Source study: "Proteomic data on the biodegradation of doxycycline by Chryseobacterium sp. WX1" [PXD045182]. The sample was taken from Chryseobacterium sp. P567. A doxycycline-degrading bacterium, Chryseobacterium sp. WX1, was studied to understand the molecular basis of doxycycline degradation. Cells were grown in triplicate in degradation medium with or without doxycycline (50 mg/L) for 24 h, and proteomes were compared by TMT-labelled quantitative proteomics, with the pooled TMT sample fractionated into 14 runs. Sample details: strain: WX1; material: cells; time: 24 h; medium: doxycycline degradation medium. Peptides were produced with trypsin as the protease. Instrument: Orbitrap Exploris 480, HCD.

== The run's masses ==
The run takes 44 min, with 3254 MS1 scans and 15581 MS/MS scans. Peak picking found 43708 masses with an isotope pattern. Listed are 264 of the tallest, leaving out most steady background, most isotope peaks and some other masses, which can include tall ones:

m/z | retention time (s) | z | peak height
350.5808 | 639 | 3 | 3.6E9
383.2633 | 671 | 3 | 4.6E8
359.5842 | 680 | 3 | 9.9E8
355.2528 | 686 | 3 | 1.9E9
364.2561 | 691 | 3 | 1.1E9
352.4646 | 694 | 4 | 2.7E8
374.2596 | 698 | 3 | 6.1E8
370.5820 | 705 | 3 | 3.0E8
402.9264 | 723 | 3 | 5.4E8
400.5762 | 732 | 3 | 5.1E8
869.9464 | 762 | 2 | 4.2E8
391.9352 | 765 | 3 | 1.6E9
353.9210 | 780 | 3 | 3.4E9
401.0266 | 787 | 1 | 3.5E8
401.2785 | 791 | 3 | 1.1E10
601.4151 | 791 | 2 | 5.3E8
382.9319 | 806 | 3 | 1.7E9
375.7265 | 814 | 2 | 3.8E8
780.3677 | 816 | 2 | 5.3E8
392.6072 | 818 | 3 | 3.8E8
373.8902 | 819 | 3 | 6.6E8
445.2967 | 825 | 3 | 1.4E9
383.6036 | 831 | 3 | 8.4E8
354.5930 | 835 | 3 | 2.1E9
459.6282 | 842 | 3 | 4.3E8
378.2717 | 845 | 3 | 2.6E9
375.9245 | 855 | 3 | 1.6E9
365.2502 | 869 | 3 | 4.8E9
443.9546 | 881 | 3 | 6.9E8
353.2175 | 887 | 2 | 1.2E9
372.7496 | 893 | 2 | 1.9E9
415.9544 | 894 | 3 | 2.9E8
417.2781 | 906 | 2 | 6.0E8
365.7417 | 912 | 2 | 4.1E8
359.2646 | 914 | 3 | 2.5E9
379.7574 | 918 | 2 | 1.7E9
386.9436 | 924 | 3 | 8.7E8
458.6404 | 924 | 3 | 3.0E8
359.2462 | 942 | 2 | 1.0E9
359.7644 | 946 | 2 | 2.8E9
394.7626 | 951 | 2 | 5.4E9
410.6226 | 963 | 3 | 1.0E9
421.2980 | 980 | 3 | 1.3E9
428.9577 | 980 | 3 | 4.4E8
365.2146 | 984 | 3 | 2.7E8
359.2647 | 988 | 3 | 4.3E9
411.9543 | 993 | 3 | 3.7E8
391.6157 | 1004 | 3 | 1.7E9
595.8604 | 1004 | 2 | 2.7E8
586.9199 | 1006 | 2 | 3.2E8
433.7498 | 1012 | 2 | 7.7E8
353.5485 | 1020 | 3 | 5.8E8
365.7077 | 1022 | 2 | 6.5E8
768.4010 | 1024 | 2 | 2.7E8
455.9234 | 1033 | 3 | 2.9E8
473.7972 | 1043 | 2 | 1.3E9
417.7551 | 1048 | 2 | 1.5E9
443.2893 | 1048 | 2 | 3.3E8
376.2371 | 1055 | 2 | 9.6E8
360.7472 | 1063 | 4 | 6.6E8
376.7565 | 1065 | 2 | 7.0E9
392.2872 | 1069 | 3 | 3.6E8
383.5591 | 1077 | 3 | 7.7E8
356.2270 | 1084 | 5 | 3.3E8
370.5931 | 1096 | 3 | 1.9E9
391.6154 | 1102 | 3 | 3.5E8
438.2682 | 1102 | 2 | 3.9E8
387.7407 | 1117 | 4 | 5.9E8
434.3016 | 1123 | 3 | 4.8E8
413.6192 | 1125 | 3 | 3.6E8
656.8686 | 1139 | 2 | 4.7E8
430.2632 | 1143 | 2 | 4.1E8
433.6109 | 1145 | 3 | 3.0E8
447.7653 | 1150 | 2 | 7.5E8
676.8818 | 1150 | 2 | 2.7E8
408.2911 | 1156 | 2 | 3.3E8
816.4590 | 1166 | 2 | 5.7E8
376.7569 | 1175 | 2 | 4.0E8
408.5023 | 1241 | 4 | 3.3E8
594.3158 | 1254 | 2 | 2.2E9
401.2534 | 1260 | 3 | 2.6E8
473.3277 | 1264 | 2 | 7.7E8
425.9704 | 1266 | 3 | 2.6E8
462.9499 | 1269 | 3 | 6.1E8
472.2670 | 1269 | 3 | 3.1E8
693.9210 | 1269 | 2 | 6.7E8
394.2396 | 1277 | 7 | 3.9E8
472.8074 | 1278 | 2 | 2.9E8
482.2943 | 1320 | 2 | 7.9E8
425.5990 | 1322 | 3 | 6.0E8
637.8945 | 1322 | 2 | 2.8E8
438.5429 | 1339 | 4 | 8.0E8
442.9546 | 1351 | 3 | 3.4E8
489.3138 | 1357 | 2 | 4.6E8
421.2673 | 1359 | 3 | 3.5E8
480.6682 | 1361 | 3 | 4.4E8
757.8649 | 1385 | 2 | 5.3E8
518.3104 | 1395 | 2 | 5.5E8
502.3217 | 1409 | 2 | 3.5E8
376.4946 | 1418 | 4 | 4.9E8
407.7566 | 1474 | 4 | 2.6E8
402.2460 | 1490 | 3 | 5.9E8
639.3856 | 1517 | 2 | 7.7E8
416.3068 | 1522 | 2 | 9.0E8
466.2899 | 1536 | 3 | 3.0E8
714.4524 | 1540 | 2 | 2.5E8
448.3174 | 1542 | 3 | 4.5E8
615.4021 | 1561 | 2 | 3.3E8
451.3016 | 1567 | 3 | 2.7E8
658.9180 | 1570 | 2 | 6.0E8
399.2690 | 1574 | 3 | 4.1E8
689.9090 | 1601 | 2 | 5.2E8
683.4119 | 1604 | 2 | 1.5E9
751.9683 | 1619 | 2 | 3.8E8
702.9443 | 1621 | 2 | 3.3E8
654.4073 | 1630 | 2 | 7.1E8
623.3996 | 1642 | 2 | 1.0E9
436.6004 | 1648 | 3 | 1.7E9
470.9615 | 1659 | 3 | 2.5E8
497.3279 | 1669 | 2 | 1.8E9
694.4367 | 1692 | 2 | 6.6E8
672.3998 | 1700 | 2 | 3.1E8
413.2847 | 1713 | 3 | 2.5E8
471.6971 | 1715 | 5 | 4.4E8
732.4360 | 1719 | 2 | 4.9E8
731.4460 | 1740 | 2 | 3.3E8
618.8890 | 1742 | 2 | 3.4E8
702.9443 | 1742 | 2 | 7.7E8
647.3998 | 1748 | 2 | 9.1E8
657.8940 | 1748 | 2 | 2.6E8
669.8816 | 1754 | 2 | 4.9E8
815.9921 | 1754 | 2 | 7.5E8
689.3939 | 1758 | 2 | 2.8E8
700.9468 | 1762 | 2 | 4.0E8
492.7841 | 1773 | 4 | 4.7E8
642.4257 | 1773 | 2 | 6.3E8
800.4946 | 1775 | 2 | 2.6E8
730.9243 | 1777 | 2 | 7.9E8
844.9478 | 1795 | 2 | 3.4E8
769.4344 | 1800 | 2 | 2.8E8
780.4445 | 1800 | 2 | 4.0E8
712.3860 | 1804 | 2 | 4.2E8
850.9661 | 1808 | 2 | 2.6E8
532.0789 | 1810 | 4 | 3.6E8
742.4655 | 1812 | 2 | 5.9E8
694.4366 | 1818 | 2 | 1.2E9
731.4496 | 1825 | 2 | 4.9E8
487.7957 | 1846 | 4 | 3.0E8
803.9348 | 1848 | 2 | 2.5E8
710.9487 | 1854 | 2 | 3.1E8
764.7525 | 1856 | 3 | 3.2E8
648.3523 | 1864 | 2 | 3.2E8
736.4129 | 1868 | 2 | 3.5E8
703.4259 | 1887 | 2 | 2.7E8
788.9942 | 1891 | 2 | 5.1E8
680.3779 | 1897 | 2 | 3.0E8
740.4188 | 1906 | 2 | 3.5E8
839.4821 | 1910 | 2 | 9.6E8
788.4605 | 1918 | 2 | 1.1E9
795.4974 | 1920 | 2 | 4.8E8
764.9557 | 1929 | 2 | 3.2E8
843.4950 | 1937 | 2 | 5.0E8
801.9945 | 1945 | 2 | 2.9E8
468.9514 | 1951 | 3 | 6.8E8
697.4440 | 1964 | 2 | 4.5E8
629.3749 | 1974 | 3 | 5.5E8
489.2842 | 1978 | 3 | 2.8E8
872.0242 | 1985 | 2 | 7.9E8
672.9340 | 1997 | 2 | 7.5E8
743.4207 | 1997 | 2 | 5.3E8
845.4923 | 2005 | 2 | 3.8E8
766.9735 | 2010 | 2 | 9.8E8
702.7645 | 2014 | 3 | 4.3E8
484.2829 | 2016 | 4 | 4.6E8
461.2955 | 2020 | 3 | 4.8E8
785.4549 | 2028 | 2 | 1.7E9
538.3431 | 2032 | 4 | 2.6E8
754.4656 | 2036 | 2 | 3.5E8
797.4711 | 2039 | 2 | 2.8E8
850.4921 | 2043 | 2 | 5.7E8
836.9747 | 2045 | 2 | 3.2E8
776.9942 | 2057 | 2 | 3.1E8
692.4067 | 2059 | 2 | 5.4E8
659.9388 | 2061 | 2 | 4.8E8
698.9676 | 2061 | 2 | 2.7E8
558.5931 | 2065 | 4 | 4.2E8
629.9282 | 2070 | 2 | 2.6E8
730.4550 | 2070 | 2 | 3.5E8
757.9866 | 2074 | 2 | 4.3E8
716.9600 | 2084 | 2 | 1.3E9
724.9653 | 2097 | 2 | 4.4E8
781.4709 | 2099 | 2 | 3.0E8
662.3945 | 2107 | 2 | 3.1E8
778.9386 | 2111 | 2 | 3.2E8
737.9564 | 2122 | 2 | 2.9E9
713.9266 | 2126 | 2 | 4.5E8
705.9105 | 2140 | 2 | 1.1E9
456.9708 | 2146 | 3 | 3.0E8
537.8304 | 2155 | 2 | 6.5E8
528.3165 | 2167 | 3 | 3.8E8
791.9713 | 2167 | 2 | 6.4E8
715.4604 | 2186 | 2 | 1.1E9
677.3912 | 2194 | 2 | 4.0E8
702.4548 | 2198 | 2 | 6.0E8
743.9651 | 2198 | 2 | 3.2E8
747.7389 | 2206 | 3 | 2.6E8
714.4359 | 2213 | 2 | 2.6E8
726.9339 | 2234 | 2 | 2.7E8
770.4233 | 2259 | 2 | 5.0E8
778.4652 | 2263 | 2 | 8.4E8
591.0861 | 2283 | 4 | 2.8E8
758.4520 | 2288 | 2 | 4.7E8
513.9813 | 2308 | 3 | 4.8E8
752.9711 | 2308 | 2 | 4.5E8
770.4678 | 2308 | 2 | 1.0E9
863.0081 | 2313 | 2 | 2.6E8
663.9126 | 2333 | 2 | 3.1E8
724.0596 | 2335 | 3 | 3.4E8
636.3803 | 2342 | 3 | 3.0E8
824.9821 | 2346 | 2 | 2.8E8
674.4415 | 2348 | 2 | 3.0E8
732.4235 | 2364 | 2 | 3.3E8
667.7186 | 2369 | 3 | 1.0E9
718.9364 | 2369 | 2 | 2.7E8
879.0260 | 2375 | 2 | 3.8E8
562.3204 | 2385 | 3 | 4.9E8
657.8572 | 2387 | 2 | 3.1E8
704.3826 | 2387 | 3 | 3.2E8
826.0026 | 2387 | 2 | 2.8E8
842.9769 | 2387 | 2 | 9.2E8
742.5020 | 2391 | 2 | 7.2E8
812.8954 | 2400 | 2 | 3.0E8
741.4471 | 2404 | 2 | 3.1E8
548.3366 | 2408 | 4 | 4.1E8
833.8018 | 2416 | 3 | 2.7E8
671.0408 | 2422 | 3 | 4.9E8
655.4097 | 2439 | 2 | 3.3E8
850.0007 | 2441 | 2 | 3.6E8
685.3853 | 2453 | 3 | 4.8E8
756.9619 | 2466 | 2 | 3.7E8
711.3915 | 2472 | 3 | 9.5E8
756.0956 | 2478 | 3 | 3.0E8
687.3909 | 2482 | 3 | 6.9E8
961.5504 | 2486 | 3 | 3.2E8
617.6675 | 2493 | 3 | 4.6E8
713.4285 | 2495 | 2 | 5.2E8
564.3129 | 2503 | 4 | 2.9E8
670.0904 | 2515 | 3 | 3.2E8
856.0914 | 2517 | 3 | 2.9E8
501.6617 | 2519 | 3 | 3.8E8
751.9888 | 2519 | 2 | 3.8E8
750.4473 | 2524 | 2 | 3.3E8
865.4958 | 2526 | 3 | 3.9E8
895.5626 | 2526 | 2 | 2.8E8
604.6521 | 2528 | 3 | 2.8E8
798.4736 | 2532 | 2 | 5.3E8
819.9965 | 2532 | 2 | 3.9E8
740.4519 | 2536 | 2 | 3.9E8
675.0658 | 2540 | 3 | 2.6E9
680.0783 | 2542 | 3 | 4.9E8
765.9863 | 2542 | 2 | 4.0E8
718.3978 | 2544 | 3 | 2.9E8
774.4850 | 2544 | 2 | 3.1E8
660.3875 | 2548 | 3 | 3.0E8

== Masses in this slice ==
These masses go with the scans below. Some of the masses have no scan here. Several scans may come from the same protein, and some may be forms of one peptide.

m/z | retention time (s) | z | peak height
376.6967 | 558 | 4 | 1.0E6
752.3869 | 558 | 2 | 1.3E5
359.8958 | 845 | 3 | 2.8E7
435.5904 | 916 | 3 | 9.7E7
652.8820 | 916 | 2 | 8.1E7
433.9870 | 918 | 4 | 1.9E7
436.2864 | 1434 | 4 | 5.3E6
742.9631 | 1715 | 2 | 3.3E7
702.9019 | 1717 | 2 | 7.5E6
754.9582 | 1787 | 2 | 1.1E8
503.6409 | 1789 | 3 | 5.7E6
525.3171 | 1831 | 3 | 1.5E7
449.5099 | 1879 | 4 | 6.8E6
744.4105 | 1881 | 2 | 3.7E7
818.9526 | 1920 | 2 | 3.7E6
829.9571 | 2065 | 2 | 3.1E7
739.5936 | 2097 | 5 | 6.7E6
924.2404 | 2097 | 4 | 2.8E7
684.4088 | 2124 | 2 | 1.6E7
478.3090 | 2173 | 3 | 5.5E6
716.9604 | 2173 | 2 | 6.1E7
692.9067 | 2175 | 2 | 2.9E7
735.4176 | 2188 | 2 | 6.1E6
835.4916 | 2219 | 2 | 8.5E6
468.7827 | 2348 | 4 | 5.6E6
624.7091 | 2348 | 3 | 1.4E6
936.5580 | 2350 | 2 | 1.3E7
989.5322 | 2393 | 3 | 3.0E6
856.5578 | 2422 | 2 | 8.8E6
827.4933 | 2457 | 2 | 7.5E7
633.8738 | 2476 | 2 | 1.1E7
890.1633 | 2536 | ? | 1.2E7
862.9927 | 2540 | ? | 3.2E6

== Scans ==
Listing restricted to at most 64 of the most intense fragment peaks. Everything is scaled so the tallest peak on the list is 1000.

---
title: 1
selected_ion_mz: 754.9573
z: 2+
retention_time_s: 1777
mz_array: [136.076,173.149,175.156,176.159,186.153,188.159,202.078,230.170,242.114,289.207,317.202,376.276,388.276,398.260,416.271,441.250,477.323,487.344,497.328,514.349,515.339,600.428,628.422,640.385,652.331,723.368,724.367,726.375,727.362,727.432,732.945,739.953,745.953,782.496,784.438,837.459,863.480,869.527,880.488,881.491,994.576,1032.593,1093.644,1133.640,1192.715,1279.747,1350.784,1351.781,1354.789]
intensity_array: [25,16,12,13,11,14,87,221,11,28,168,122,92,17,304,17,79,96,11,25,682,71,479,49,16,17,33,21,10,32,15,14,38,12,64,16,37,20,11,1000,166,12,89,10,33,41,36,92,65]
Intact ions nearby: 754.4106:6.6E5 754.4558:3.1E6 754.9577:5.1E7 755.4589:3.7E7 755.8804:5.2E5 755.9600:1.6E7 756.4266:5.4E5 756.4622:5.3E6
Possible sequences:
1) [TMT6plex]-SVVIPGSYTK[TMT6plex] (high, 99%)
Ion assignments: y1 at 376.276 | y2 at 477.323 | y3 at 640.385 | y5 at 784.438 | y6 at 881.491 | y6 2+ at 441.250 | y7 at 994.576 | y8 at 1093.644 | y9 at 1192.715 | b1 at 317.202 | b2 at 416.271 | b3 at 515.339 | b4 at 628.422 | b6 at 782.496 | b7 at 869.527 | b8 at 1032.593 | b9 at 1133.640 | y6-H2O at 863.480 | b2-H2O at 398.260 | b3-H2O at 497.328 | a1 at 289.207 | a2 at 388.276 | a3 at 487.344 | a4 at 600.428 | parent-H2O 2+ at 745.953 | int. PGS at 242.114 | immonium Y at 136.076 | cleaved tag at 230.170

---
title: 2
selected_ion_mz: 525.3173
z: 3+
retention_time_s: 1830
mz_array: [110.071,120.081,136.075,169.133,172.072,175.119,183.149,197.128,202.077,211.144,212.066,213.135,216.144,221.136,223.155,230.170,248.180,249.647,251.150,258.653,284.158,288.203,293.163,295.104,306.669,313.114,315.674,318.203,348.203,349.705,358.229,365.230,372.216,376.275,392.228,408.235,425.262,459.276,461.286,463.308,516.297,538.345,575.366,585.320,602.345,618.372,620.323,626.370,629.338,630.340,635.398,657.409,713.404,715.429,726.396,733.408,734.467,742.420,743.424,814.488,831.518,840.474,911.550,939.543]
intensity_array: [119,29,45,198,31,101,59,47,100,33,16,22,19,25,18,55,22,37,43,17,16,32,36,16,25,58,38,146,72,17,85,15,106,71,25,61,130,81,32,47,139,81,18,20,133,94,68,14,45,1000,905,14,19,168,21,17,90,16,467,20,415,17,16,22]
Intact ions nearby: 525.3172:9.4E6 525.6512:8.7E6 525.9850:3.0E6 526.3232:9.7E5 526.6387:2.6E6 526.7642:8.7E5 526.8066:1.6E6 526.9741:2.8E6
Possible sequences:
1) [TMT6plex]-QTGNLPVPLHLR (high, 99%)
Ion assignments: y1 at 175.119 | y2 at 288.203 | y3 at 425.262 | y3 2+ at 213.135 | y4 at 538.345 | y5 at 635.398 | y5 2+ at 318.203 | y6 at 734.467 | y7 at 831.518 | b1 at 358.229 | b2 at 459.276 | b3 at 516.297 | b4 at 630.340 | b5 at 743.424 | b6 at 840.474 | b7 at 939.543 | y3-NH3 at 408.235 | y5-NH3 at 618.372 | y7-NH3 at 814.488 | b5-NH3 at 726.396 | a4 at 602.345 | a5 at 715.429 | a7 at 911.550 | int. PV-CO at 169.133 | int. GN at 172.072 | int. LP-CO at 183.149 | int. PV at 197.128 | int. LP at 211.144 | int. LH-CO at 223.155 | int. LH at 251.150 | int. PLH at 348.203 | int. PLHL at 461.286 | int. PVPLHL at 657.409 | immonium H at 110.071 | cleaved tag at 230.170

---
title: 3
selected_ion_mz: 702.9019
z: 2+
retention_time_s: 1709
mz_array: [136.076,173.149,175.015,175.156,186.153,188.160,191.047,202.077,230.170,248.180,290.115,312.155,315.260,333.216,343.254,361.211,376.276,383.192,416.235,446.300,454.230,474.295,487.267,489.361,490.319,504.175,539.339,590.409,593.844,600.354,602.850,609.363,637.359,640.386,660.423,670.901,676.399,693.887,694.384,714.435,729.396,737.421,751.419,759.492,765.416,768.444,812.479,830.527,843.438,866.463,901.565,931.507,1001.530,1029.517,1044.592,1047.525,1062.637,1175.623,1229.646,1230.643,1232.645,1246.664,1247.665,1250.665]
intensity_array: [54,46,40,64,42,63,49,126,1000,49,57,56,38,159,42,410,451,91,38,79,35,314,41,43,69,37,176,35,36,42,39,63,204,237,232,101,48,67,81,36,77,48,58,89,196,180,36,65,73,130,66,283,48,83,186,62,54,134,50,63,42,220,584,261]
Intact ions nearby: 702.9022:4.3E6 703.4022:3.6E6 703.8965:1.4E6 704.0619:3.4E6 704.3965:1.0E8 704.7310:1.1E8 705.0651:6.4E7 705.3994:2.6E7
Possible sequences:
1) [TMT6plex]-MLYQTYK[TMT6plex] (high, 99%)
Ion assignments: y1 at 376.276 | y2 at 539.339 | y3 at 640.386 | y4 at 768.444 | y5 at 931.507 | y6 at 1044.592 | b1 at 361.211 | b2 at 474.295 | b3 at 637.359 | b4 at 765.416 | b5 at 866.463 | y4-NH3 at 751.419 | a1 at 333.216 | a2 at 446.300 | a3 at 609.363 | a4 at 737.421 | parent-NH3 2+ at 694.384 | immonium Y at 136.076 | cleaved tag at 230.170

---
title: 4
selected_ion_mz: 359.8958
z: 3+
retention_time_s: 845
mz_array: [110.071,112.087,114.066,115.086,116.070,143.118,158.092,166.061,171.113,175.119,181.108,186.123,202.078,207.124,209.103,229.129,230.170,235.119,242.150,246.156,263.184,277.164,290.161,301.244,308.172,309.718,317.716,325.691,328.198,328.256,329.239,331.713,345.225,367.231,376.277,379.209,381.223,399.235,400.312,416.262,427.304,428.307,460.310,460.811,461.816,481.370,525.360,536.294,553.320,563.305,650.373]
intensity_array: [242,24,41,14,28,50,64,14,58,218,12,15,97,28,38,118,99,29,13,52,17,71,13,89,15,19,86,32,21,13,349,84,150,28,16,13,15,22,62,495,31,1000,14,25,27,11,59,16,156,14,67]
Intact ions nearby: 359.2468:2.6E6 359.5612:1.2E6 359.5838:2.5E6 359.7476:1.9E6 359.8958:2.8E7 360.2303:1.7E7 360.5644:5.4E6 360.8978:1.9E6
Possible sequences:
1) [TMT6plex]-VVPHAVAR (high, 99%)
Ion assignments: y1 at 175.119 | y2 at 246.156 | y3 at 345.225 | y4 at 416.262 | y5 at 553.320 | y5 2+ at 277.164 | y6 at 650.373 | y6 2+ at 325.691 | b1 at 329.239 | b2 at 428.307 | b3 at 525.360 | b4 2+ at 331.713 | b5 2+ at 367.231 | y1-NH3 at 158.092 | y2-NH3 at 229.129 | y3-NH3 at 328.198 | y4-NH3 at 399.235 | y5-NH3 at 536.294 | a1 at 301.244 | a2 at 400.312 | int. AV-CO at 143.118 | int. AV at 171.113 | int. HA-CO at 181.108 | int. PH-CO at 207.124 | int. HA at 209.103 | int. PH at 235.119 | int. AVA at 242.150 | int. HAV at 308.172 | int. HAVA at 379.209 | immonium H at 110.071 | immonium R-NH3 at 112.087 | cleaved tag at 230.170

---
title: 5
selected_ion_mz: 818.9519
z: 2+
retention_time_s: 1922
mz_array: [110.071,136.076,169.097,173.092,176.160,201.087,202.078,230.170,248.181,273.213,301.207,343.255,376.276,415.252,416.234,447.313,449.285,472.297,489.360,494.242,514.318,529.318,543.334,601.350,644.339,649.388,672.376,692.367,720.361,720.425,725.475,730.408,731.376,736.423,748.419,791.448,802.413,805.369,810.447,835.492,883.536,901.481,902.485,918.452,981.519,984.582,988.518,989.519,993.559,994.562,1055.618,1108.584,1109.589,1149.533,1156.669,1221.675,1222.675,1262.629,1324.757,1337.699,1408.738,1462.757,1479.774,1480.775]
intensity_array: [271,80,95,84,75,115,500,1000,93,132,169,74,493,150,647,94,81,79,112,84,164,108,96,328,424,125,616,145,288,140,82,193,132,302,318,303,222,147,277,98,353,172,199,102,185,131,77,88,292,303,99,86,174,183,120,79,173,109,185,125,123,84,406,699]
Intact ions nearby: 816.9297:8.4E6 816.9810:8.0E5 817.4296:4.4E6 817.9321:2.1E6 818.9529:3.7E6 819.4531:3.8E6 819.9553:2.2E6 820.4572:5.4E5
Possible sequences:
1) [TMT6plex]-ADIDSAVSC[Carbamidomethyl]LK[TMT6plex] (high, 99%)
Ion assignments: y1 at 376.276 | y2 at 489.360 | y3 at 649.388 | y4 at 736.423 | y5 at 835.492 | y7 at 993.559 | y8 at 1108.584 | y9 at 1221.675 | b1 at 301.207 | b2 at 416.234 | b3 at 529.318 | b4 at 644.339 | b5 at 731.376 | b6 at 802.413 | b7 at 901.481 | b8 at 988.518 | a1 at 273.213 | cleaved tag at 230.170 | b8 M+1 at 989.519 | y7 M+1 at 994.562

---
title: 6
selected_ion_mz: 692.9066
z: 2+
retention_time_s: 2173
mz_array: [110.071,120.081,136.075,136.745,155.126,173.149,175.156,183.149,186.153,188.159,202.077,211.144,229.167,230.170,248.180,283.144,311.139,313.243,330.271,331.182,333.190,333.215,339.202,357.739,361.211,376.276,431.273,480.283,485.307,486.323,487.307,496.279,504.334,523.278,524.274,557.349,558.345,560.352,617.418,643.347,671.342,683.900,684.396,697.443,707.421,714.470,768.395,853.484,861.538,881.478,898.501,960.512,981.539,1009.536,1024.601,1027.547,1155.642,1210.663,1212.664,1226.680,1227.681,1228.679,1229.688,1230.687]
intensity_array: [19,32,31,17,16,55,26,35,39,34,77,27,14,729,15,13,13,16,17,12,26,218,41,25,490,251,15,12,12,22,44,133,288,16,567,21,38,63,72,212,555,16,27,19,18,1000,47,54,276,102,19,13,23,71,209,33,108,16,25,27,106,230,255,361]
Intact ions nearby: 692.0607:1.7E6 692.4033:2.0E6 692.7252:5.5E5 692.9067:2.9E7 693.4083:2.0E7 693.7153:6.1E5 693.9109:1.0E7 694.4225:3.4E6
Possible sequences:
1) [TMT6plex]-MYFPIQK[TMT6plex] (high, 99%)
Ion assignments: y1 at 376.276 | y2 at 504.334 | y3 at 617.418 | y4 at 714.470 | y4 2+ at 357.739 | y5 at 861.538 | y5 2+ at 431.273 | y6 at 1024.601 | b1 at 361.211 | b2 at 524.274 | b3 at 671.342 | b4 at 768.395 | b5 at 881.478 | b6 at 1009.536 | y2-H2O at 486.323 | y2-NH3 at 487.307 | y4-NH3 at 697.443 | a1 at 333.215 | a2 at 496.279 | a3 at 643.347 | a5 at 853.484 | a6 at 981.539 | parent-H2O 2+ at 683.900 | parent-NH3 2+ at 684.396 | int. PI-CO at 183.149 | int. PI at 211.144 | int. YF-CO at 283.144 | int. YF at 311.139 | int. PIQ at 339.202 | immonium F at 120.081 | immonium Y at 136.075 | cleaved tag at 230.170

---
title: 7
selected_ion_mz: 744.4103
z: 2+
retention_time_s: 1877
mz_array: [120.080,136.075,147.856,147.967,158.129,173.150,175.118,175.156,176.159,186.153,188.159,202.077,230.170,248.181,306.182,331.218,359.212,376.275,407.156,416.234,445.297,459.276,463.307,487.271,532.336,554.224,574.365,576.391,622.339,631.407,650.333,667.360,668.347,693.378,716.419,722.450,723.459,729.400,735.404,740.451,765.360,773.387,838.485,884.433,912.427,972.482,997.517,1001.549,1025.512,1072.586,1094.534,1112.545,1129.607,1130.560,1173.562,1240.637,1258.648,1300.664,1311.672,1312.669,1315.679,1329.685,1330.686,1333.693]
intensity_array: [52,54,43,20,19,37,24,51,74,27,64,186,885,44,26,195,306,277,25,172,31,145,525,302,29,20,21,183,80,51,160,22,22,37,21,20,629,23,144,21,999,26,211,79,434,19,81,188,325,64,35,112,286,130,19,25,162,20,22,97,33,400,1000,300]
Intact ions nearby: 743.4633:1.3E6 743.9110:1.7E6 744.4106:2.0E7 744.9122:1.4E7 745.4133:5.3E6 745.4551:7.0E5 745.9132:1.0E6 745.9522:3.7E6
Possible sequences:
1) [TMT6plex]-EGAYDFISK[TMT6plex] (high, 99%)
Ion assignments: y1 at 376.275 | y2 at 463.307 | y3 at 576.391 | y4 at 723.459 | y5 at 838.485 | y6 at 1001.549 | y7 at 1072.586 | y8 at 1129.607 | b1 at 359.212 | b2 at 416.234 | b3 at 487.271 | b4 at 650.333 | b5 at 765.360 | b6 at 912.427 | b7 at 1025.512 | b8 at 1112.545 | y2-H2O at 445.297 | b8-H2O at 1094.534 | a1 at 331.218 | a3 at 459.276 | a4 at 622.339 | a6 at 884.433 | a7 at 997.517 | parent-H2O 2+ at 735.404 | int. GAYD at 407.156 | immonium F at 120.080 | immonium Y at 136.075 | cleaved tag at 230.170

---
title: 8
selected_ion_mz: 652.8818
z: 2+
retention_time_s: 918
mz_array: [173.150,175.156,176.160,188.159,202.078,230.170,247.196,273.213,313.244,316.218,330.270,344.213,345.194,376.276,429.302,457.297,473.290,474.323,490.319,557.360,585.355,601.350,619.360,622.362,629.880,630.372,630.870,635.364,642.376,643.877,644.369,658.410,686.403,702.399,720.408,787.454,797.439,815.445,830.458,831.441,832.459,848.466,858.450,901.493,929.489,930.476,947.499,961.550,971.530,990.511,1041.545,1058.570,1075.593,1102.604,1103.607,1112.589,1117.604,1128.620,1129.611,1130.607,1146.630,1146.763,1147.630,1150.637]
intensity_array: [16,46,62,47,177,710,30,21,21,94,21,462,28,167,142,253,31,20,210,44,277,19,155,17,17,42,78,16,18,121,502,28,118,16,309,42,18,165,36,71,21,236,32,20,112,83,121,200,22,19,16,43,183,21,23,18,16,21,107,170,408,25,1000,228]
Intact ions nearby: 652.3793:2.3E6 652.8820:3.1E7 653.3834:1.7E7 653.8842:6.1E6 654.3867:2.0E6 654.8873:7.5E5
Possible sequences:
1) [TMT6plex]-NLQTENK[TMT6plex] (high, 99%)
Ion assignments: y1 at 376.276 | y2 at 490.319 | y3 at 619.360 | y4 at 720.408 | y5 at 848.466 | y6 at 961.550 | b1 at 344.213 | b2 at 457.297 | b3 at 585.355 | b4 at 686.403 | b5 at 815.445 | b6 at 929.489 | y2-NH3 at 473.290 | y3-H2O at 601.350 | y4-H2O at 702.399 | y5-H2O at 830.458 | y5-NH3 at 831.441 | b5-H2O at 797.439 | a1 at 316.218 | a2 at 429.302 | a3 at 557.360 | a4 at 658.410 | a5 at 787.454 | a6 at 901.493 | parent-H2O 2+ at 643.877 | parent-NH3 2+ at 644.369 | cleaved tag at 230.170

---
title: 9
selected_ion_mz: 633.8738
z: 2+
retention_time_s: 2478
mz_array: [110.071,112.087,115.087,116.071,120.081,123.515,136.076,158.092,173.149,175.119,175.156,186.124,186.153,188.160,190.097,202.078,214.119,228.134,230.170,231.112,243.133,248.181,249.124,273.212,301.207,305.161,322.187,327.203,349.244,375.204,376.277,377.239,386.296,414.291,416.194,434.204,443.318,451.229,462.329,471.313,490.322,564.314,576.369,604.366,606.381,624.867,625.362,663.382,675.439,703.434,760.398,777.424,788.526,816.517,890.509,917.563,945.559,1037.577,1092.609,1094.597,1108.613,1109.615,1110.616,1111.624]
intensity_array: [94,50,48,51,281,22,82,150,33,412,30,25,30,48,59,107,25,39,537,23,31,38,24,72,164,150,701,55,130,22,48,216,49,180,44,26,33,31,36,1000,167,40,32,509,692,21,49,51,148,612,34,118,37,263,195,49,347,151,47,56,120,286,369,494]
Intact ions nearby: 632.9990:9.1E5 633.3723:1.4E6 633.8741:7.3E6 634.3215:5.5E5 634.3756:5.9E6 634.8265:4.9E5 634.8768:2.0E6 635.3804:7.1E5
Possible sequences:
1) [TMT6plex]-FLNVIEFR (high, 99%)
Ion assignments: y1 at 175.119 | y2 at 322.187 | y3 at 451.229 | y4 at 564.314 | y5 at 663.382 | y6 at 777.424 | y7 at 890.509 | b1 at 377.239 | b2 at 490.322 | b3 at 604.366 | b4 at 703.434 | b5 at 816.517 | b6 at 945.559 | y1-NH3 at 158.092 | y2-NH3 at 305.161 | y3-NH3 at 434.204 | y6-NH3 at 760.398 | a1 at 349.244 | a2 at 462.329 | a3 at 576.369 | a4 at 675.439 | a5 at 788.526 | a6 at 917.563 | parent-H2O 2+ at 624.867 | parent-NH3 2+ at 625.362 | int. NV-CO at 186.124 | int. NV at 214.119 | int. LN at 228.134 | int. IE at 243.133 | int. LNV at 327.203 | immonium R-NH3 at 112.087 | immonium F at 120.081 | cleaved tag at 230.170

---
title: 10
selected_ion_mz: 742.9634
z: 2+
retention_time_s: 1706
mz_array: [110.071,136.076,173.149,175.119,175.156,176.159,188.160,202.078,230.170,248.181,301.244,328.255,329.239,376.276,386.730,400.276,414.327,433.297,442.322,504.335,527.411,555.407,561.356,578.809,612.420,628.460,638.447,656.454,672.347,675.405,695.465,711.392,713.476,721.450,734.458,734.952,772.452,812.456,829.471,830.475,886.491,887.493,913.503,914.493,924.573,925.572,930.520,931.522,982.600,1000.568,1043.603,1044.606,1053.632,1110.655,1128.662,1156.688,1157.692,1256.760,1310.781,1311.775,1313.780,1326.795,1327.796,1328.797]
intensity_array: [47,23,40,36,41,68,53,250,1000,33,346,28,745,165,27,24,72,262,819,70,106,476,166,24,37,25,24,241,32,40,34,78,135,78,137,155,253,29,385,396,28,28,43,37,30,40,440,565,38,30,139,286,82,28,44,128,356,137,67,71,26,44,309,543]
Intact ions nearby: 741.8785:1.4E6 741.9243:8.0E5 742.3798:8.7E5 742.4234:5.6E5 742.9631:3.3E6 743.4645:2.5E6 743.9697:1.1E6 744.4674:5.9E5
Possible sequences:
1) [TMT6plex]-VLITGPNGAGK[TMT6plex] (high, 99%)
Ion assignments: y1 at 376.276 | y2 at 433.297 | y3 at 504.335 | y4 at 561.356 | y5 at 675.405 | y6 at 772.452 | y6 2+ at 386.730 | y7 at 829.471 | y8 at 930.520 | y9 at 1043.603 | y10 at 1156.688 | b1 at 329.239 | b2 at 442.322 | b3 at 555.407 | b4 at 656.454 | b5 at 713.476 | b7 at 924.573 | y8-NH3 at 913.503 | b4-H2O at 638.447 | b5-H2O at 695.465 | a1 at 301.244 | a2 at 414.327 | a3 at 527.411 | a4 at 628.460 | cleaved tag at 230.170 | y7 M+1 at 830.475

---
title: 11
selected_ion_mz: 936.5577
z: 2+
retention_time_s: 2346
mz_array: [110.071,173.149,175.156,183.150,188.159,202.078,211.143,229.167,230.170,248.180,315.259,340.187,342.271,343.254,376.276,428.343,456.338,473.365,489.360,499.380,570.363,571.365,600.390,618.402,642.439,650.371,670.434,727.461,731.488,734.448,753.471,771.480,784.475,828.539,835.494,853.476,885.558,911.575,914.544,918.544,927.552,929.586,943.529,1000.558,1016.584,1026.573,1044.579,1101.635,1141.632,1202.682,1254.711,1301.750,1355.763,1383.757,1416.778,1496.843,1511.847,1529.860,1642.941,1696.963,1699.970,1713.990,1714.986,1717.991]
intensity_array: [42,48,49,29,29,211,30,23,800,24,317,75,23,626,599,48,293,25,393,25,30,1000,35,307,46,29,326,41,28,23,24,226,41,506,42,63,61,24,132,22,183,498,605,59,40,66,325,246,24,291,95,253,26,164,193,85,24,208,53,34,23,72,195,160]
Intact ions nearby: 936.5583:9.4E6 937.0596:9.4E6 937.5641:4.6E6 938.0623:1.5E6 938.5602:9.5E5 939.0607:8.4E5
Possible sequences:
1) [TMT6plex]-IIDVTGSEPIEIK[TMT6plex] (high, 99%)
Ion assignments: y1 at 376.276 | y2 at 489.360 | y3 at 618.402 | y4 at 731.488 | y5 at 828.539 | y8 at 1101.635 | y9 at 1202.682 | y10 at 1301.750 | y11 at 1416.778 | y12 at 1529.860 | b1 at 343.254 | b2 at 456.338 | b3 at 571.365 | b4 at 670.434 | b5 at 771.480 | b8 at 1044.579 | b9 at 1141.632 | b10 at 1254.711 | b11 at 1383.757 | b12 at 1496.843 | y3-H2O at 600.390 | y12-H2O at 1511.847 | b5-H2O at 753.471 | b8-H2O at 1026.573 | a1 at 315.259 | a2 at 428.343 | a4 at 642.439 | a8 at 1016.584 | a11 at 1355.763 | parent-H2O 2+ at 927.552 | int. PI-CO at 183.150 | int. PI at 211.143 | int. EPI at 340.187 | cleaved tag at 230.170

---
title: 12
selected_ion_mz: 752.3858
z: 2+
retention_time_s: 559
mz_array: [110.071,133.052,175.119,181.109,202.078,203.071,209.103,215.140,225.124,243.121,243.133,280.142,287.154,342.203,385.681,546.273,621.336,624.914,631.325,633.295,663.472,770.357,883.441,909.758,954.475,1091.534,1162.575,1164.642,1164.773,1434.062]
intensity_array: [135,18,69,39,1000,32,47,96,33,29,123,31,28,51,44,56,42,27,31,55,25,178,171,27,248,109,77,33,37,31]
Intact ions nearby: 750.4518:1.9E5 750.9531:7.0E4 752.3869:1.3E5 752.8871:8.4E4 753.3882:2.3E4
Possible sequences:
1) ELVAHAIHNQSER (high, 99%)
Ion assignments: y1 at 175.119 | y5 at 633.295 | y6 at 770.357 | y6 2+ at 385.681 | y7 at 883.441 | y8 at 954.475 | y9 at 1091.534 | y9 2+ at 546.273 | y10 at 1162.575 | y11 2+ at 631.325 | b2 at 243.133 | b3 at 342.203 | b6 at 621.336 | b2-H2O at 225.124 | a2 at 215.140 | int. AH-CO at 181.109 | int. AH at 209.103 | int. AHA at 280.142 | immonium H at 110.071

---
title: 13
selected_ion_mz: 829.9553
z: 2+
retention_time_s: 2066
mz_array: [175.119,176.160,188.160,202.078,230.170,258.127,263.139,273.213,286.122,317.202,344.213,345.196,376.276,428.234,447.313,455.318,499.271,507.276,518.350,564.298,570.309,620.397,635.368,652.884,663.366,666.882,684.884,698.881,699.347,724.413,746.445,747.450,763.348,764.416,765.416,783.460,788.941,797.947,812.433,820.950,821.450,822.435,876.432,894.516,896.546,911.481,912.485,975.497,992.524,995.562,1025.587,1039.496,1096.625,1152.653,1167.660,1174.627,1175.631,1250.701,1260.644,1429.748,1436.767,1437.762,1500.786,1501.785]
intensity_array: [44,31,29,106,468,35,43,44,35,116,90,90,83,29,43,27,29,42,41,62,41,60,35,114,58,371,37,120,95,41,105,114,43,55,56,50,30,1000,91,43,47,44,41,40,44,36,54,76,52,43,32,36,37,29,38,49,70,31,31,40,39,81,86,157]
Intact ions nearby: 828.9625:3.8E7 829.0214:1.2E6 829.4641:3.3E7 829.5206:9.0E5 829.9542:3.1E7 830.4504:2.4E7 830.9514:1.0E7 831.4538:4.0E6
Possible sequences:
1) [TMT6plex]-GLGAVNMGEAELIR (low, 60%)
Ion assignments: y1 at 175.119 | b6-NH3 at 724.413 | b8-H2O at 911.481 | b8-NH3 at 912.485 | parent-H2O 2+ at 820.950 | parent-NH3 2+ at 821.450 | cleaved tag at 230.170

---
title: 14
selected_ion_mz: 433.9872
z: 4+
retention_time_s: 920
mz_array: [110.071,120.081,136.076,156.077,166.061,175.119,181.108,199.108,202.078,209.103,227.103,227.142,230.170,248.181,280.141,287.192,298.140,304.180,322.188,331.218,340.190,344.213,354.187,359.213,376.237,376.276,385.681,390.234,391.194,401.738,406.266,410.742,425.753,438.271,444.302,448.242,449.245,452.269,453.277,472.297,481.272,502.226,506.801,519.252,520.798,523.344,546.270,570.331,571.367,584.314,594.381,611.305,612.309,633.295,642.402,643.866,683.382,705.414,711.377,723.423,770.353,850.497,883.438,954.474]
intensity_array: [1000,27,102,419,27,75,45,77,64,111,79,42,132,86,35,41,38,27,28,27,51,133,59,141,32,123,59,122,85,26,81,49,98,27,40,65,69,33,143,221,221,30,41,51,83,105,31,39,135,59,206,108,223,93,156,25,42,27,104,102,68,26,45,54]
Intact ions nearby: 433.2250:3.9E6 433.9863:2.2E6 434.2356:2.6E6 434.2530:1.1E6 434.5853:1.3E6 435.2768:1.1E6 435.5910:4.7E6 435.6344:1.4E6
Compared with scan 12, the neutral mass is about 229.16 Da heavier. The peaks in common include that scan's y1, y5, y6, y6 2+, y7, y8 and y9 2+. Moved by the same mass: that scan's b2 to 472.297, b3 to 571.367, b6 to 850.497.
Possible sequences:
1) [TMT6plex]-ELVAHAIHNQSER (high, 99%)
Ion assignments: y1 at 175.119 | y3 at 391.194 | y4 at 519.252 | y5 at 633.295 | y6 at 770.353 | y6 2+ at 385.681 | y7 at 883.438 | y8 at 954.474 | y9 2+ at 546.270 | b1 at 359.213 | b2 at 472.297 | b3 at 571.367 | b4 at 642.402 | b5 2+ at 390.234 | b6 at 850.497 | b6 2+ at 425.753 | y4-NH3 at 502.226 | a1 at 331.218 | a2 at 444.302 | int. AH-CO at 181.108 | int. AH at 209.103 | int. AHA at 280.141 | int. HAI at 322.188 | immonium H at 110.071 | cleaved tag at 230.170

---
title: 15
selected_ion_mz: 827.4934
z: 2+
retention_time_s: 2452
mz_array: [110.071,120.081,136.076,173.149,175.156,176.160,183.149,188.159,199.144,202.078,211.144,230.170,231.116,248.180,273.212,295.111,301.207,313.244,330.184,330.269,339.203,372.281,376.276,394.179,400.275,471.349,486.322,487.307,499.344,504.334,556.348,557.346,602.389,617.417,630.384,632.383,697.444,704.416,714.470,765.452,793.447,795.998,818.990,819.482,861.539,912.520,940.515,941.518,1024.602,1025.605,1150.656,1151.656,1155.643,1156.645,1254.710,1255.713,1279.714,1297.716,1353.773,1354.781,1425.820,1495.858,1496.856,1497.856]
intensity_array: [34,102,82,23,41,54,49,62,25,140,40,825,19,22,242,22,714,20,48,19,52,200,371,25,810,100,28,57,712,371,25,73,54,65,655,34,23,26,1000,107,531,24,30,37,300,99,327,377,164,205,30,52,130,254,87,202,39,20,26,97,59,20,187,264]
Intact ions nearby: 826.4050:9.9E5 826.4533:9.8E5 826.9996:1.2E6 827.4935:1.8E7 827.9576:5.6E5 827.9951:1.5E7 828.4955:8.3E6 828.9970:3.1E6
Relative to scan 6, the neutral mass is about 269.17 Da heavier. The peaks in common include scan 6's y1, y2, y3, y4, y5 and y6. Shifted by that mass: that scan's b1 to 630.384 (b4 here), b2 to 793.447 (b5 here), b3 to 940.515 (b6 here), b5 to 1150.656 (b8 here).
Possible sequences:
1) [TMT6plex]-AVVMYFPIQK[TMT6plex] (high, 99%)
Ion assignments: y1 at 376.276 | y2 at 504.334 | y3 at 617.417 | y4 at 714.470 | y5 at 861.539 | y6 at 1024.602 | y7 at 1155.643 | y8 at 1254.710 | y9 at 1353.773 | b1 at 301.207 | b2 at 400.275 | b3 at 499.344 | b4 at 630.384 | b5 at 793.447 | b6 at 940.515 | b8 at 1150.656 | y2-H2O at 486.322 | y2-NH3 at 487.307 | y4-NH3 at 697.444 | a1 at 273.212 | a2 at 372.281 | a3 at 471.349 | a4 at 602.389 | a5 at 765.452 | a6 at 912.520 | int. PI-CO at 183.149 | int. VV at 199.144 | int. PI at 211.144 | int. VM at 231.116 | int. MY at 295.111 | int. VVM at 330.184 | int. PIQ at 339.203 | int. VMY at 394.179 | immonium F at 120.081 | immonium Y at 136.076 | cleaved tag at 230.170 | b6 M+1 at 941.518 | y6 M+1 at 1025.605

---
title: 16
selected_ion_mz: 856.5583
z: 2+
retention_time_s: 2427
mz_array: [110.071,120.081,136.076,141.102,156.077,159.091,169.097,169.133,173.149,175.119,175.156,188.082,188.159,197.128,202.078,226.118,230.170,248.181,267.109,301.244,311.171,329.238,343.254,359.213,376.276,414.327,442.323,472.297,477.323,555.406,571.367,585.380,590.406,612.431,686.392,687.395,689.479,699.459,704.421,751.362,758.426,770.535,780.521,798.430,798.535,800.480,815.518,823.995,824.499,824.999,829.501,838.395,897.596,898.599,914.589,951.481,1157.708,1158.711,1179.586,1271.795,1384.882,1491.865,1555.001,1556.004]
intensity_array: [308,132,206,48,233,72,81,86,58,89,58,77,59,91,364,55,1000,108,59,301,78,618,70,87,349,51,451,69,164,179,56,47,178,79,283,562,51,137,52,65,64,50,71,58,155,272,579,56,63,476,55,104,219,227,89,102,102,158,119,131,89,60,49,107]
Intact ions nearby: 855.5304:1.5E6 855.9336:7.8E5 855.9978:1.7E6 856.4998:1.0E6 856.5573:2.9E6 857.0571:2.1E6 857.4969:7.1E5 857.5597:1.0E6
Possible sequences:
1) [TMT6plex]-VIIGSVVPQLTK[TMT6plex] (high, 99%)
Ion assignments: y1 at 376.276 | y2 at 477.323 | y3 at 590.406 | y5 at 815.518 | y6 at 914.589 | y9 at 1157.708 | b1 at 329.238 | b2 at 442.323 | b3 at 555.406 | b4 at 612.431 | b5 at 699.459 | b6 at 798.535 | b7 at 897.596 | b6-H2O at 780.521 | a1 at 301.244 | a2 at 414.327 | a6 at 770.535 | cleaved tag at 230.170 | b7 M+1 at 898.599

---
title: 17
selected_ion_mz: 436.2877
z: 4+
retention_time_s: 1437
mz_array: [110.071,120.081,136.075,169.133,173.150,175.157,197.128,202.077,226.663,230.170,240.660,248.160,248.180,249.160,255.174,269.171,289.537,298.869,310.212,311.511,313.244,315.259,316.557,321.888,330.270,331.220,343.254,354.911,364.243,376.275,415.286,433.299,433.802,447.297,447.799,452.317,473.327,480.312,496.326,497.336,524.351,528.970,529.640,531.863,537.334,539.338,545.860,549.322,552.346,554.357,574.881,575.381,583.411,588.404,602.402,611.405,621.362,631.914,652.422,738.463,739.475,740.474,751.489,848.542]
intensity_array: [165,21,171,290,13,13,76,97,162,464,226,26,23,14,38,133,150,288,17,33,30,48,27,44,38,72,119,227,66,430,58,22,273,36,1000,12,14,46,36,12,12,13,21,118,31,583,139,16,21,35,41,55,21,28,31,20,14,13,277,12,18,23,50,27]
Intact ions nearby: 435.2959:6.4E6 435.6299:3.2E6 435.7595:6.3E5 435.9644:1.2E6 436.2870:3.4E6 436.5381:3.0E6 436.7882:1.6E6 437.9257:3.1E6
Possible sequences:
1) [TMT6plex]-LHGK[TMT6plex]PVLYK[TMT6plex] (high, 99%)
Ion assignments: y1 at 376.275 | y2 at 539.338 | y3 at 652.422 | y4 at 751.489 | y5 at 848.542 | y7 2+ at 631.914 | b1 at 343.254 | b2 at 480.312 | b2 2+ at 240.660 | b3 at 537.334 | b3 2+ at 269.171 | b4 2+ at 447.799 | b4 3+ at 298.869 | b5 2+ at 496.326 | b5 3+ at 331.220 | b6 2+ at 545.860 | b6 3+ at 364.243 | b7 2+ at 602.402 | a1 at 315.259 | a2 at 452.317 | int. PV-CO at 169.133 | int. PV at 197.128 | int. PVL at 310.212 | int. GK[TMT6plex] at 415.286 | int. HGK[TMT6plex] at 552.346 | int. GK[TMT6plex]PV at 611.405 | immonium H at 110.071 | immonium Y at 136.075 | cleaved tag at 230.170

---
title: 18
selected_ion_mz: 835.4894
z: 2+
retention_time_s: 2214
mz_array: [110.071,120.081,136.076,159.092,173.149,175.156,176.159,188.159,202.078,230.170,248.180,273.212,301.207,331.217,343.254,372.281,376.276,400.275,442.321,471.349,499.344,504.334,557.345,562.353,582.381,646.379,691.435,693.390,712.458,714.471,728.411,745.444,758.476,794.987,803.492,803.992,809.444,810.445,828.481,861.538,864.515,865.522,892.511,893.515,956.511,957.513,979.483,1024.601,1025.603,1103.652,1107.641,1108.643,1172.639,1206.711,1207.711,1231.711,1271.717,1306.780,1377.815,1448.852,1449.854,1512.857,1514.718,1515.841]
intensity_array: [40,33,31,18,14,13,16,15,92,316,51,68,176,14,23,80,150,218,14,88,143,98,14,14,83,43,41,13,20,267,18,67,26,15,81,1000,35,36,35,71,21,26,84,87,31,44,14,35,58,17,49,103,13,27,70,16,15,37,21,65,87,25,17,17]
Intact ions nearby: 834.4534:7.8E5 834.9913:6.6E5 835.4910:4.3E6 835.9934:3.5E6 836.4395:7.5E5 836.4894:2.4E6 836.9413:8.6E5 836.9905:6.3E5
Against scan 15, the neutral mass is about 15.99 Da heavier. Recurring here: that scan's b1, b2, b3, y1, y2, y4, y5 and y6. Moved by the same mass: scan 15's b4 to 646.379, b5 to 809.444, b6 to 956.511.
Possible sequences:
1) [TMT6plex]-AVVM[Oxidation]YFPIQK[TMT6plex] (high, 99%)
Ion assignments: y1 at 376.276 | y2 at 504.334 | y4 at 714.471 | y5 at 861.538 | y6 at 1024.601 | b1 at 301.207 | b2 at 400.275 | b3 at 499.344 | b4 at 646.379 | b5 at 809.444 | b6 at 956.511 | y7-CH4SO at 1107.641 | y8-CH4SO at 1206.711 | b4-CH4SO at 582.381 | b5-CH4SO at 745.444 | b6-CH4SO at 892.511 | a1 at 273.212 | a2 at 372.281 | a3 at 471.349 | parent-CH4SO 2+ at 803.492 | immonium F at 120.081 | immonium Y at 136.076 | cleaved tag at 230.170 | b5 M+1 at 810.445 | b6-CH4SO M+1 at 893.515

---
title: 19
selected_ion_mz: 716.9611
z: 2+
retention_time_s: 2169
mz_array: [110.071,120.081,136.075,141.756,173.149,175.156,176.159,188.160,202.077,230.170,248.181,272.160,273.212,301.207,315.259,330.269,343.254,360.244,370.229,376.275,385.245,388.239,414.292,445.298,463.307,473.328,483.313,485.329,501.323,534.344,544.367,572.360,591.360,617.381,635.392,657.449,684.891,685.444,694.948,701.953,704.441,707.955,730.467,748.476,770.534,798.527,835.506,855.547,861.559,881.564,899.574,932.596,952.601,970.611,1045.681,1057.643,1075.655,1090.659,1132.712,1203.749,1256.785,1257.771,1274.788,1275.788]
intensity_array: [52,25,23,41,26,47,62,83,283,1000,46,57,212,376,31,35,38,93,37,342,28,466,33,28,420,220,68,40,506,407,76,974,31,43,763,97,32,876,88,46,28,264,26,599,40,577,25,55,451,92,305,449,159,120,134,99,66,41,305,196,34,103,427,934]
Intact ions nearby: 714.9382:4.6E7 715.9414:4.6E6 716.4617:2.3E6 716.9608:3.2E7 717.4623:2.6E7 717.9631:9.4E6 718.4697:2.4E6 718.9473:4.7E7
Possible sequences:
1) [TMT6plex]-ASLALLTASK[TMT6plex] (high, 99%)
Ion assignments: y1 at 376.275 | y2 at 463.307 | y3 at 534.344 | y4 at 635.392 | y5 at 748.476 | y6 at 861.559 | y7 at 932.596 | y8 at 1045.681 | y9 at 1132.712 | b1 at 301.207 | b2 at 388.239 | b3 at 501.323 | b4 at 572.360 | b5 at 685.444 | b6 at 798.527 | b7 at 899.574 | b8 at 970.611 | b9 at 1057.643 | y2-H2O at 445.298 | y4-H2O at 617.381 | y5-H2O at 730.467 | b2-H2O at 370.229 | b3-H2O at 483.313 | b7-H2O at 881.564 | b8-H2O at 952.601 | a1 at 273.212 | a2 at 360.244 | a3 at 473.328 | a4 at 544.367 | a5 at 657.449 | a6 at 770.534 | parent-H2O 2+ at 707.955 | int. SLA at 272.160 | int. SLAL at 385.245 | cleaved tag at 230.170

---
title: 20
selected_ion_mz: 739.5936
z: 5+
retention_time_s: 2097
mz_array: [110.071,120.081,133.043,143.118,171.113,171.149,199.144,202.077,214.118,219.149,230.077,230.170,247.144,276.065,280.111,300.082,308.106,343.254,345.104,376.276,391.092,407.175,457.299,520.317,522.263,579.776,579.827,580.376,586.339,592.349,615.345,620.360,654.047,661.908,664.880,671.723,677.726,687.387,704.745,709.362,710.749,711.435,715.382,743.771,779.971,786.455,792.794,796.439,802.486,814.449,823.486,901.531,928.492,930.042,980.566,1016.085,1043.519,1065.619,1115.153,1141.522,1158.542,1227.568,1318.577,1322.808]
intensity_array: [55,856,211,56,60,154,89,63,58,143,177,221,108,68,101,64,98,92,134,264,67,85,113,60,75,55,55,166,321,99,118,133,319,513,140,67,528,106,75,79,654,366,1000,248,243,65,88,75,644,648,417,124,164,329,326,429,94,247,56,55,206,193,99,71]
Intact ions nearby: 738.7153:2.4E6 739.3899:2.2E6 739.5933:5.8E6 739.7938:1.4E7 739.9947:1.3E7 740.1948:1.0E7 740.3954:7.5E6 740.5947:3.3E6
Possible sequences:
1) [TMT6plex]-INEEVNDDC[Carbamidomethyl]FVVATGGVSHVYK[TMT6plex]PLTDK[TMT6plex] (high, 99%)
Ion assignments: y1 at 376.276 | y3 at 592.349 | y5 at 802.486 | y6 2+ at 580.376 | y7 at 1322.808 | y7 2+ at 661.908 | y8 2+ at 711.435 | y9 2+ at 779.971 | y9 3+ at 520.317 | y10 2+ at 823.486 | y12 2+ at 901.531 | y13 2+ at 930.042 | y13 3+ at 620.360 | y14 2+ at 980.566 | y14 3+ at 654.047 | y15 2+ at 1016.085 | y15 3+ at 677.726 | y16 2+ at 1065.619 | y16 3+ at 710.749 | y17 2+ at 1115.153 | y17 3+ at 743.771 | y18 3+ at 792.794 | b1 at 343.254 | b2 at 457.299 | b3 at 586.339 | b4 at 715.382 | b5 at 814.449 | b6 at 928.492 | b7 at 1043.519 | b8 at 1158.542 | b9 at 1318.577 | b5-H2O at 796.439 | b8-NH3 at 1141.522 | a4 at 687.387 | a5 at 786.455 | int. VA-CO at 143.118 | int. VA at 171.113 | int. VV-CO at 171.149 | int. VV at 199.144 | int. VN at 214.118 | int. FV-CO at 219.149 | int. ND at 230.077 | int. FV at 247.144 | int. DC[Carbamidomethyl] at 276.065 | int. C[Carbamidomethyl]F-CO at 280.111 | int. C[Carbamidomethyl]F at 308.106 | int. NDD at 345.104 | int. DDC[Carbamidomethyl] at 391.092 | int. C[Carbamidomethyl]FV at 407.175 | immonium H at 110.071 | immonium F at 120.081 | immonium C(cam) at 133.043 | cleaved tag at 230.170

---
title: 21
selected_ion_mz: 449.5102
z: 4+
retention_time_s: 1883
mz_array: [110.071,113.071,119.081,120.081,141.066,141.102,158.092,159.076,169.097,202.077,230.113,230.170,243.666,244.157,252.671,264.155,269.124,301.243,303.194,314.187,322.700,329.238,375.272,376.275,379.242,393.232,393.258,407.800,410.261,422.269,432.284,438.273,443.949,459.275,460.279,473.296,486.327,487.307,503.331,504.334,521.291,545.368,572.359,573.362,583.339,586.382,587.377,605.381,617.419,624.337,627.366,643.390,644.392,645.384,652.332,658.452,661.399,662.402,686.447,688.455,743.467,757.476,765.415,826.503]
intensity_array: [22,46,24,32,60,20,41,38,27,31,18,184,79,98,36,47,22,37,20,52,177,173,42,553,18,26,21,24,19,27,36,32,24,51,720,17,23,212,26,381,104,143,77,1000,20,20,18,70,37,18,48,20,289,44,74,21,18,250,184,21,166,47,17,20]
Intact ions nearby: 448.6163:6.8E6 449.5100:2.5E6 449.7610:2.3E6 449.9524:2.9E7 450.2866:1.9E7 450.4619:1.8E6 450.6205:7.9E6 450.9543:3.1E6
Possible sequences:
1) [TMT6plex]-YQMIGTSPALQK[TMT6plex] (high, 99%)
Ion assignments: y1 at 376.275 | y2 at 504.334 | y2 2+ at 252.671 | y3 at 617.419 | y4 at 688.455 | y5 2+ at 393.258 | b1 at 393.232 | b2 at 521.291 | b3 at 652.332 | b4 at 765.415 | y2-H2O at 486.327 | y2-NH3 2+ at 244.157 | a3 at 624.337 | cleaved tag at 230.170

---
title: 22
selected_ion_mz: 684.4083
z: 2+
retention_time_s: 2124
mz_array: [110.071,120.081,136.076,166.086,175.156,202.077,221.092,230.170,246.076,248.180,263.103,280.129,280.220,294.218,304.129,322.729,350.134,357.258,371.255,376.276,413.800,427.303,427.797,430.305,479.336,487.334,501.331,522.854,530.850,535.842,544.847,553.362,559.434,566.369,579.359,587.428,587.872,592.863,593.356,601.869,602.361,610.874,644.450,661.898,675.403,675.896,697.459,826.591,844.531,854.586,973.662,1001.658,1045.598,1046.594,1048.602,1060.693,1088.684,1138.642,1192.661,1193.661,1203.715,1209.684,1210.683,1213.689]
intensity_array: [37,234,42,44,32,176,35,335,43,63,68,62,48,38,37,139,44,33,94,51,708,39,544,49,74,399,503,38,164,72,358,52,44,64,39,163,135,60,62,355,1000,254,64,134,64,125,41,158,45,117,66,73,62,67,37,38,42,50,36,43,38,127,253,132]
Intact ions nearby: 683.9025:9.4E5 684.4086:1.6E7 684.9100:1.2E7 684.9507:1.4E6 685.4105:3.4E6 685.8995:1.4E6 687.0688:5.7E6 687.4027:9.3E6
Possible sequences:
1) [TMT6plex]-K[TMT6plex]GPIFSNF (high, 99%)
Ion assignments: y1 at 166.086 | y2 at 280.129 | b1 at 587.428 | b2 at 644.450 | b4 at 854.586 | b4 2+ at 427.797 | b5 at 1001.658 | b5 2+ at 501.331 | b6 at 1088.684 | b6 2+ at 544.847 | b7 2+ at 601.869 | y2-NH3 at 263.103 | y3-NH3 at 350.134 | b6-H2O 2+ at 535.842 | b7-H2O 2+ at 592.863 | b7-NH3 2+ at 593.356 | a1 at 559.434 | a4 at 826.591 | a5 at 973.662 | a6 at 1060.693 | parent-H2O 2+ at 675.403 | parent-NH3 2+ at 675.896 | immonium F at 120.081 | cleaved tag at 230.170

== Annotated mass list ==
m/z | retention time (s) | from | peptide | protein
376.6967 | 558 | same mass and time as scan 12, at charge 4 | ELVAHAIHNQSER | Sigma-54-dependent Fis family transcriptional regulator (A0A411DTI8)
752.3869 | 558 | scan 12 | ELVAHAIHNQSER | Sigma-54-dependent Fis family transcriptional regulator (A0A411DTI8)
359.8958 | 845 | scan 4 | [TMT6plex]-VVPHAVAR | 2,3,4,5-tetrahydropyridine-2,6-dicarboxylate N-succinyltransferase (A0A411DTN9)
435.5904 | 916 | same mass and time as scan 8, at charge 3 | [TMT6plex]-NLQTENK[TMT6plex] | Sigma-54-dependent Fis family transcriptional regulator (A0A411DTI8)
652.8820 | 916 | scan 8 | [TMT6plex]-NLQTENK[TMT6plex] | Sigma-54-dependent Fis family transcriptional regulator (A0A411DTI8)
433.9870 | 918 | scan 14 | [TMT6plex]-ELVAHAIHNQSER | Sigma-54-dependent Fis family transcriptional regulator (A0A411DTI8)
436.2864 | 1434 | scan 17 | [TMT6plex]-LHGK[TMT6plex]PVLYK[TMT6plex] | DUF72 domain-containing protein (A0A411DTF3)
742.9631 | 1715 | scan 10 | [TMT6plex]-VLITGPNGAGK[TMT6plex] | Sigma-54-dependent Fis family transcriptional regulator (A0A411DTI8)
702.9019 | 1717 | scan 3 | [TMT6plex]-MLYQTYK[TMT6plex] | coaX
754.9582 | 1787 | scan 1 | [TMT6plex]-SVVIPGSYTK[TMT6plex] | 2,3,4,5-tetrahydropyridine-2,6-dicarboxylate N-succinyltransferase (A0A411DTN9)
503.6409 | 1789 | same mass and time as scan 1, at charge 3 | [TMT6plex]-SVVIPGSYTK[TMT6plex] | 2,3,4,5-tetrahydropyridine-2,6-dicarboxylate N-succinyltransferase (A0A411DTN9)
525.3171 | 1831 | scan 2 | [TMT6plex]-QTGNLPVPLHLR | Replication-associated recombination protein A (A0AAD1DX97)
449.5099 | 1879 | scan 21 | [TMT6plex]-YQMIGTSPALQK[TMT6plex] | Sigma-54-dependent Fis family transcriptional regulator (A0A411DTI8)
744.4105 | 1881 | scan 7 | [TMT6plex]-EGAYDFISK[TMT6plex] | Sigma-54-dependent Fis family transcriptional regulator (A0A411DTI8)
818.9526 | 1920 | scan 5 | [TMT6plex]-ADIDSAVSC[Carbamidomethyl]LK[TMT6plex] | Sigma-54-dependent Fis family transcriptional regulator (A0A411DTI8)
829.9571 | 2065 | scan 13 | [TMT6plex]-GLGAVNMGEAELIR (uncertain) | holA, if the peptide is right
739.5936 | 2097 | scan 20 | [TMT6plex]-INEEVNDDC[Carbamidomethyl]FVVATGGVSHVYK[TMT6plex]PLTDK[TMT6plex] | coaX
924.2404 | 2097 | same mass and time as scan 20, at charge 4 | [TMT6plex]-INEEVNDDC[Carbamidomethyl]FVVATGGVSHVYK[TMT6plex]PLTDK[TMT6plex] | coaX
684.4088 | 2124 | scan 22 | [TMT6plex]-K[TMT6plex]GPIFSNF | MoxR family ATPase (A0A411DNA2)
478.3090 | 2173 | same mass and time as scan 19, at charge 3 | [TMT6plex]-ASLALLTASK[TMT6plex] | MoxR family ATPase (A0A411DNA2)
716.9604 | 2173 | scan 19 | [TMT6plex]-ASLALLTASK[TMT6plex] | MoxR family ATPase (A0A411DNA2)
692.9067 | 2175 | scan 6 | [TMT6plex]-MYFPIQK[TMT6plex] | 2,3,4,5-tetrahydropyridine-2,6-dicarboxylate N-succinyltransferase (A0A411DTN9)
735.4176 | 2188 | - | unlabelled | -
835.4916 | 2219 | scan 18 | [TMT6plex]-AVVM[Oxidation]YFPIQK[TMT6plex] | 2,3,4,5-tetrahydropyridine-2,6-dicarboxylate N-succinyltransferase (A0A411DTN9)
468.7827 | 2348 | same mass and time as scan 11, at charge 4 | [TMT6plex]-IIDVTGSEPIEIK[TMT6plex] | a variant or close relative of 2,3,4,5-tetrahydropyridine-2,6-dicarboxylate N-succinyltransferase (A0A411DTN9)
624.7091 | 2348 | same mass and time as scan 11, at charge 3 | [TMT6plex]-IIDVTGSEPIEIK[TMT6plex] | a variant or close relative of 2,3,4,5-tetrahydropyridine-2,6-dicarboxylate N-succinyltransferase (A0A411DTN9)
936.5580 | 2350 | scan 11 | [TMT6plex]-IIDVTGSEPIEIK[TMT6plex] | a variant or close relative of 2,3,4,5-tetrahydropyridine-2,6-dicarboxylate N-succinyltransferase (A0A411DTN9)
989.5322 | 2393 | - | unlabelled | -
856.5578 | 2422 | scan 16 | [TMT6plex]-VIIGSVVPQLTK[TMT6plex] | coaX
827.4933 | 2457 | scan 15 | [TMT6plex]-AVVMYFPIQK[TMT6plex] | 2,3,4,5-tetrahydropyridine-2,6-dicarboxylate N-succinyltransferase (A0A411DTN9)
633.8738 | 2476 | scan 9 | [TMT6plex]-FLNVIEFR | DUF72 domain-containing protein (A0A411DTF3)
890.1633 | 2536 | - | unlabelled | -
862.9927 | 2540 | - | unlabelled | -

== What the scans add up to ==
- Scans 1, 4, 6, 11, 15 and 18: 5 peptides of 2,3,4,5-tetrahydropyridine-2,6-dicarboxylate N-succinyltransferase (EU348_22280, A0A411DTN9, Chryseobacterium indologenes) or of its close relatives.
- Scans 3, 16 and 20: 3 peptides of Type III pantothenate kinase (coaX, A0A411DRJ1, Chryseobacterium indologenes). These scans cover residues 46-52, 61-72 and 206-232 of its 252 residues.
- Scans 5, 7, 8, 10, 12, 14 and 21: 6 peptides of Sigma-54-dependent Fis family transcriptional regulator (EU348_21545, A0A411DTI8, Chryseobacterium indologenes). These scans cover residues 85-104, 130-136, 146-157 and 172-195 of its 394 residues.
- Scans 9 and 17: 2 peptides of DUF72 domain-containing protein (EU348_21560, A0A411DTF3, Chryseobacterium indologenes). These scans cover residues 136-143 and 188-196 of its 242 residues.
- Scans 19 and 22: 2 peptides of MoxR family ATPase (EU348_11940, A0A411DNA2, Chryseobacterium indologenes). These scans cover residues 124-131 and 278-287 of its 343 residues.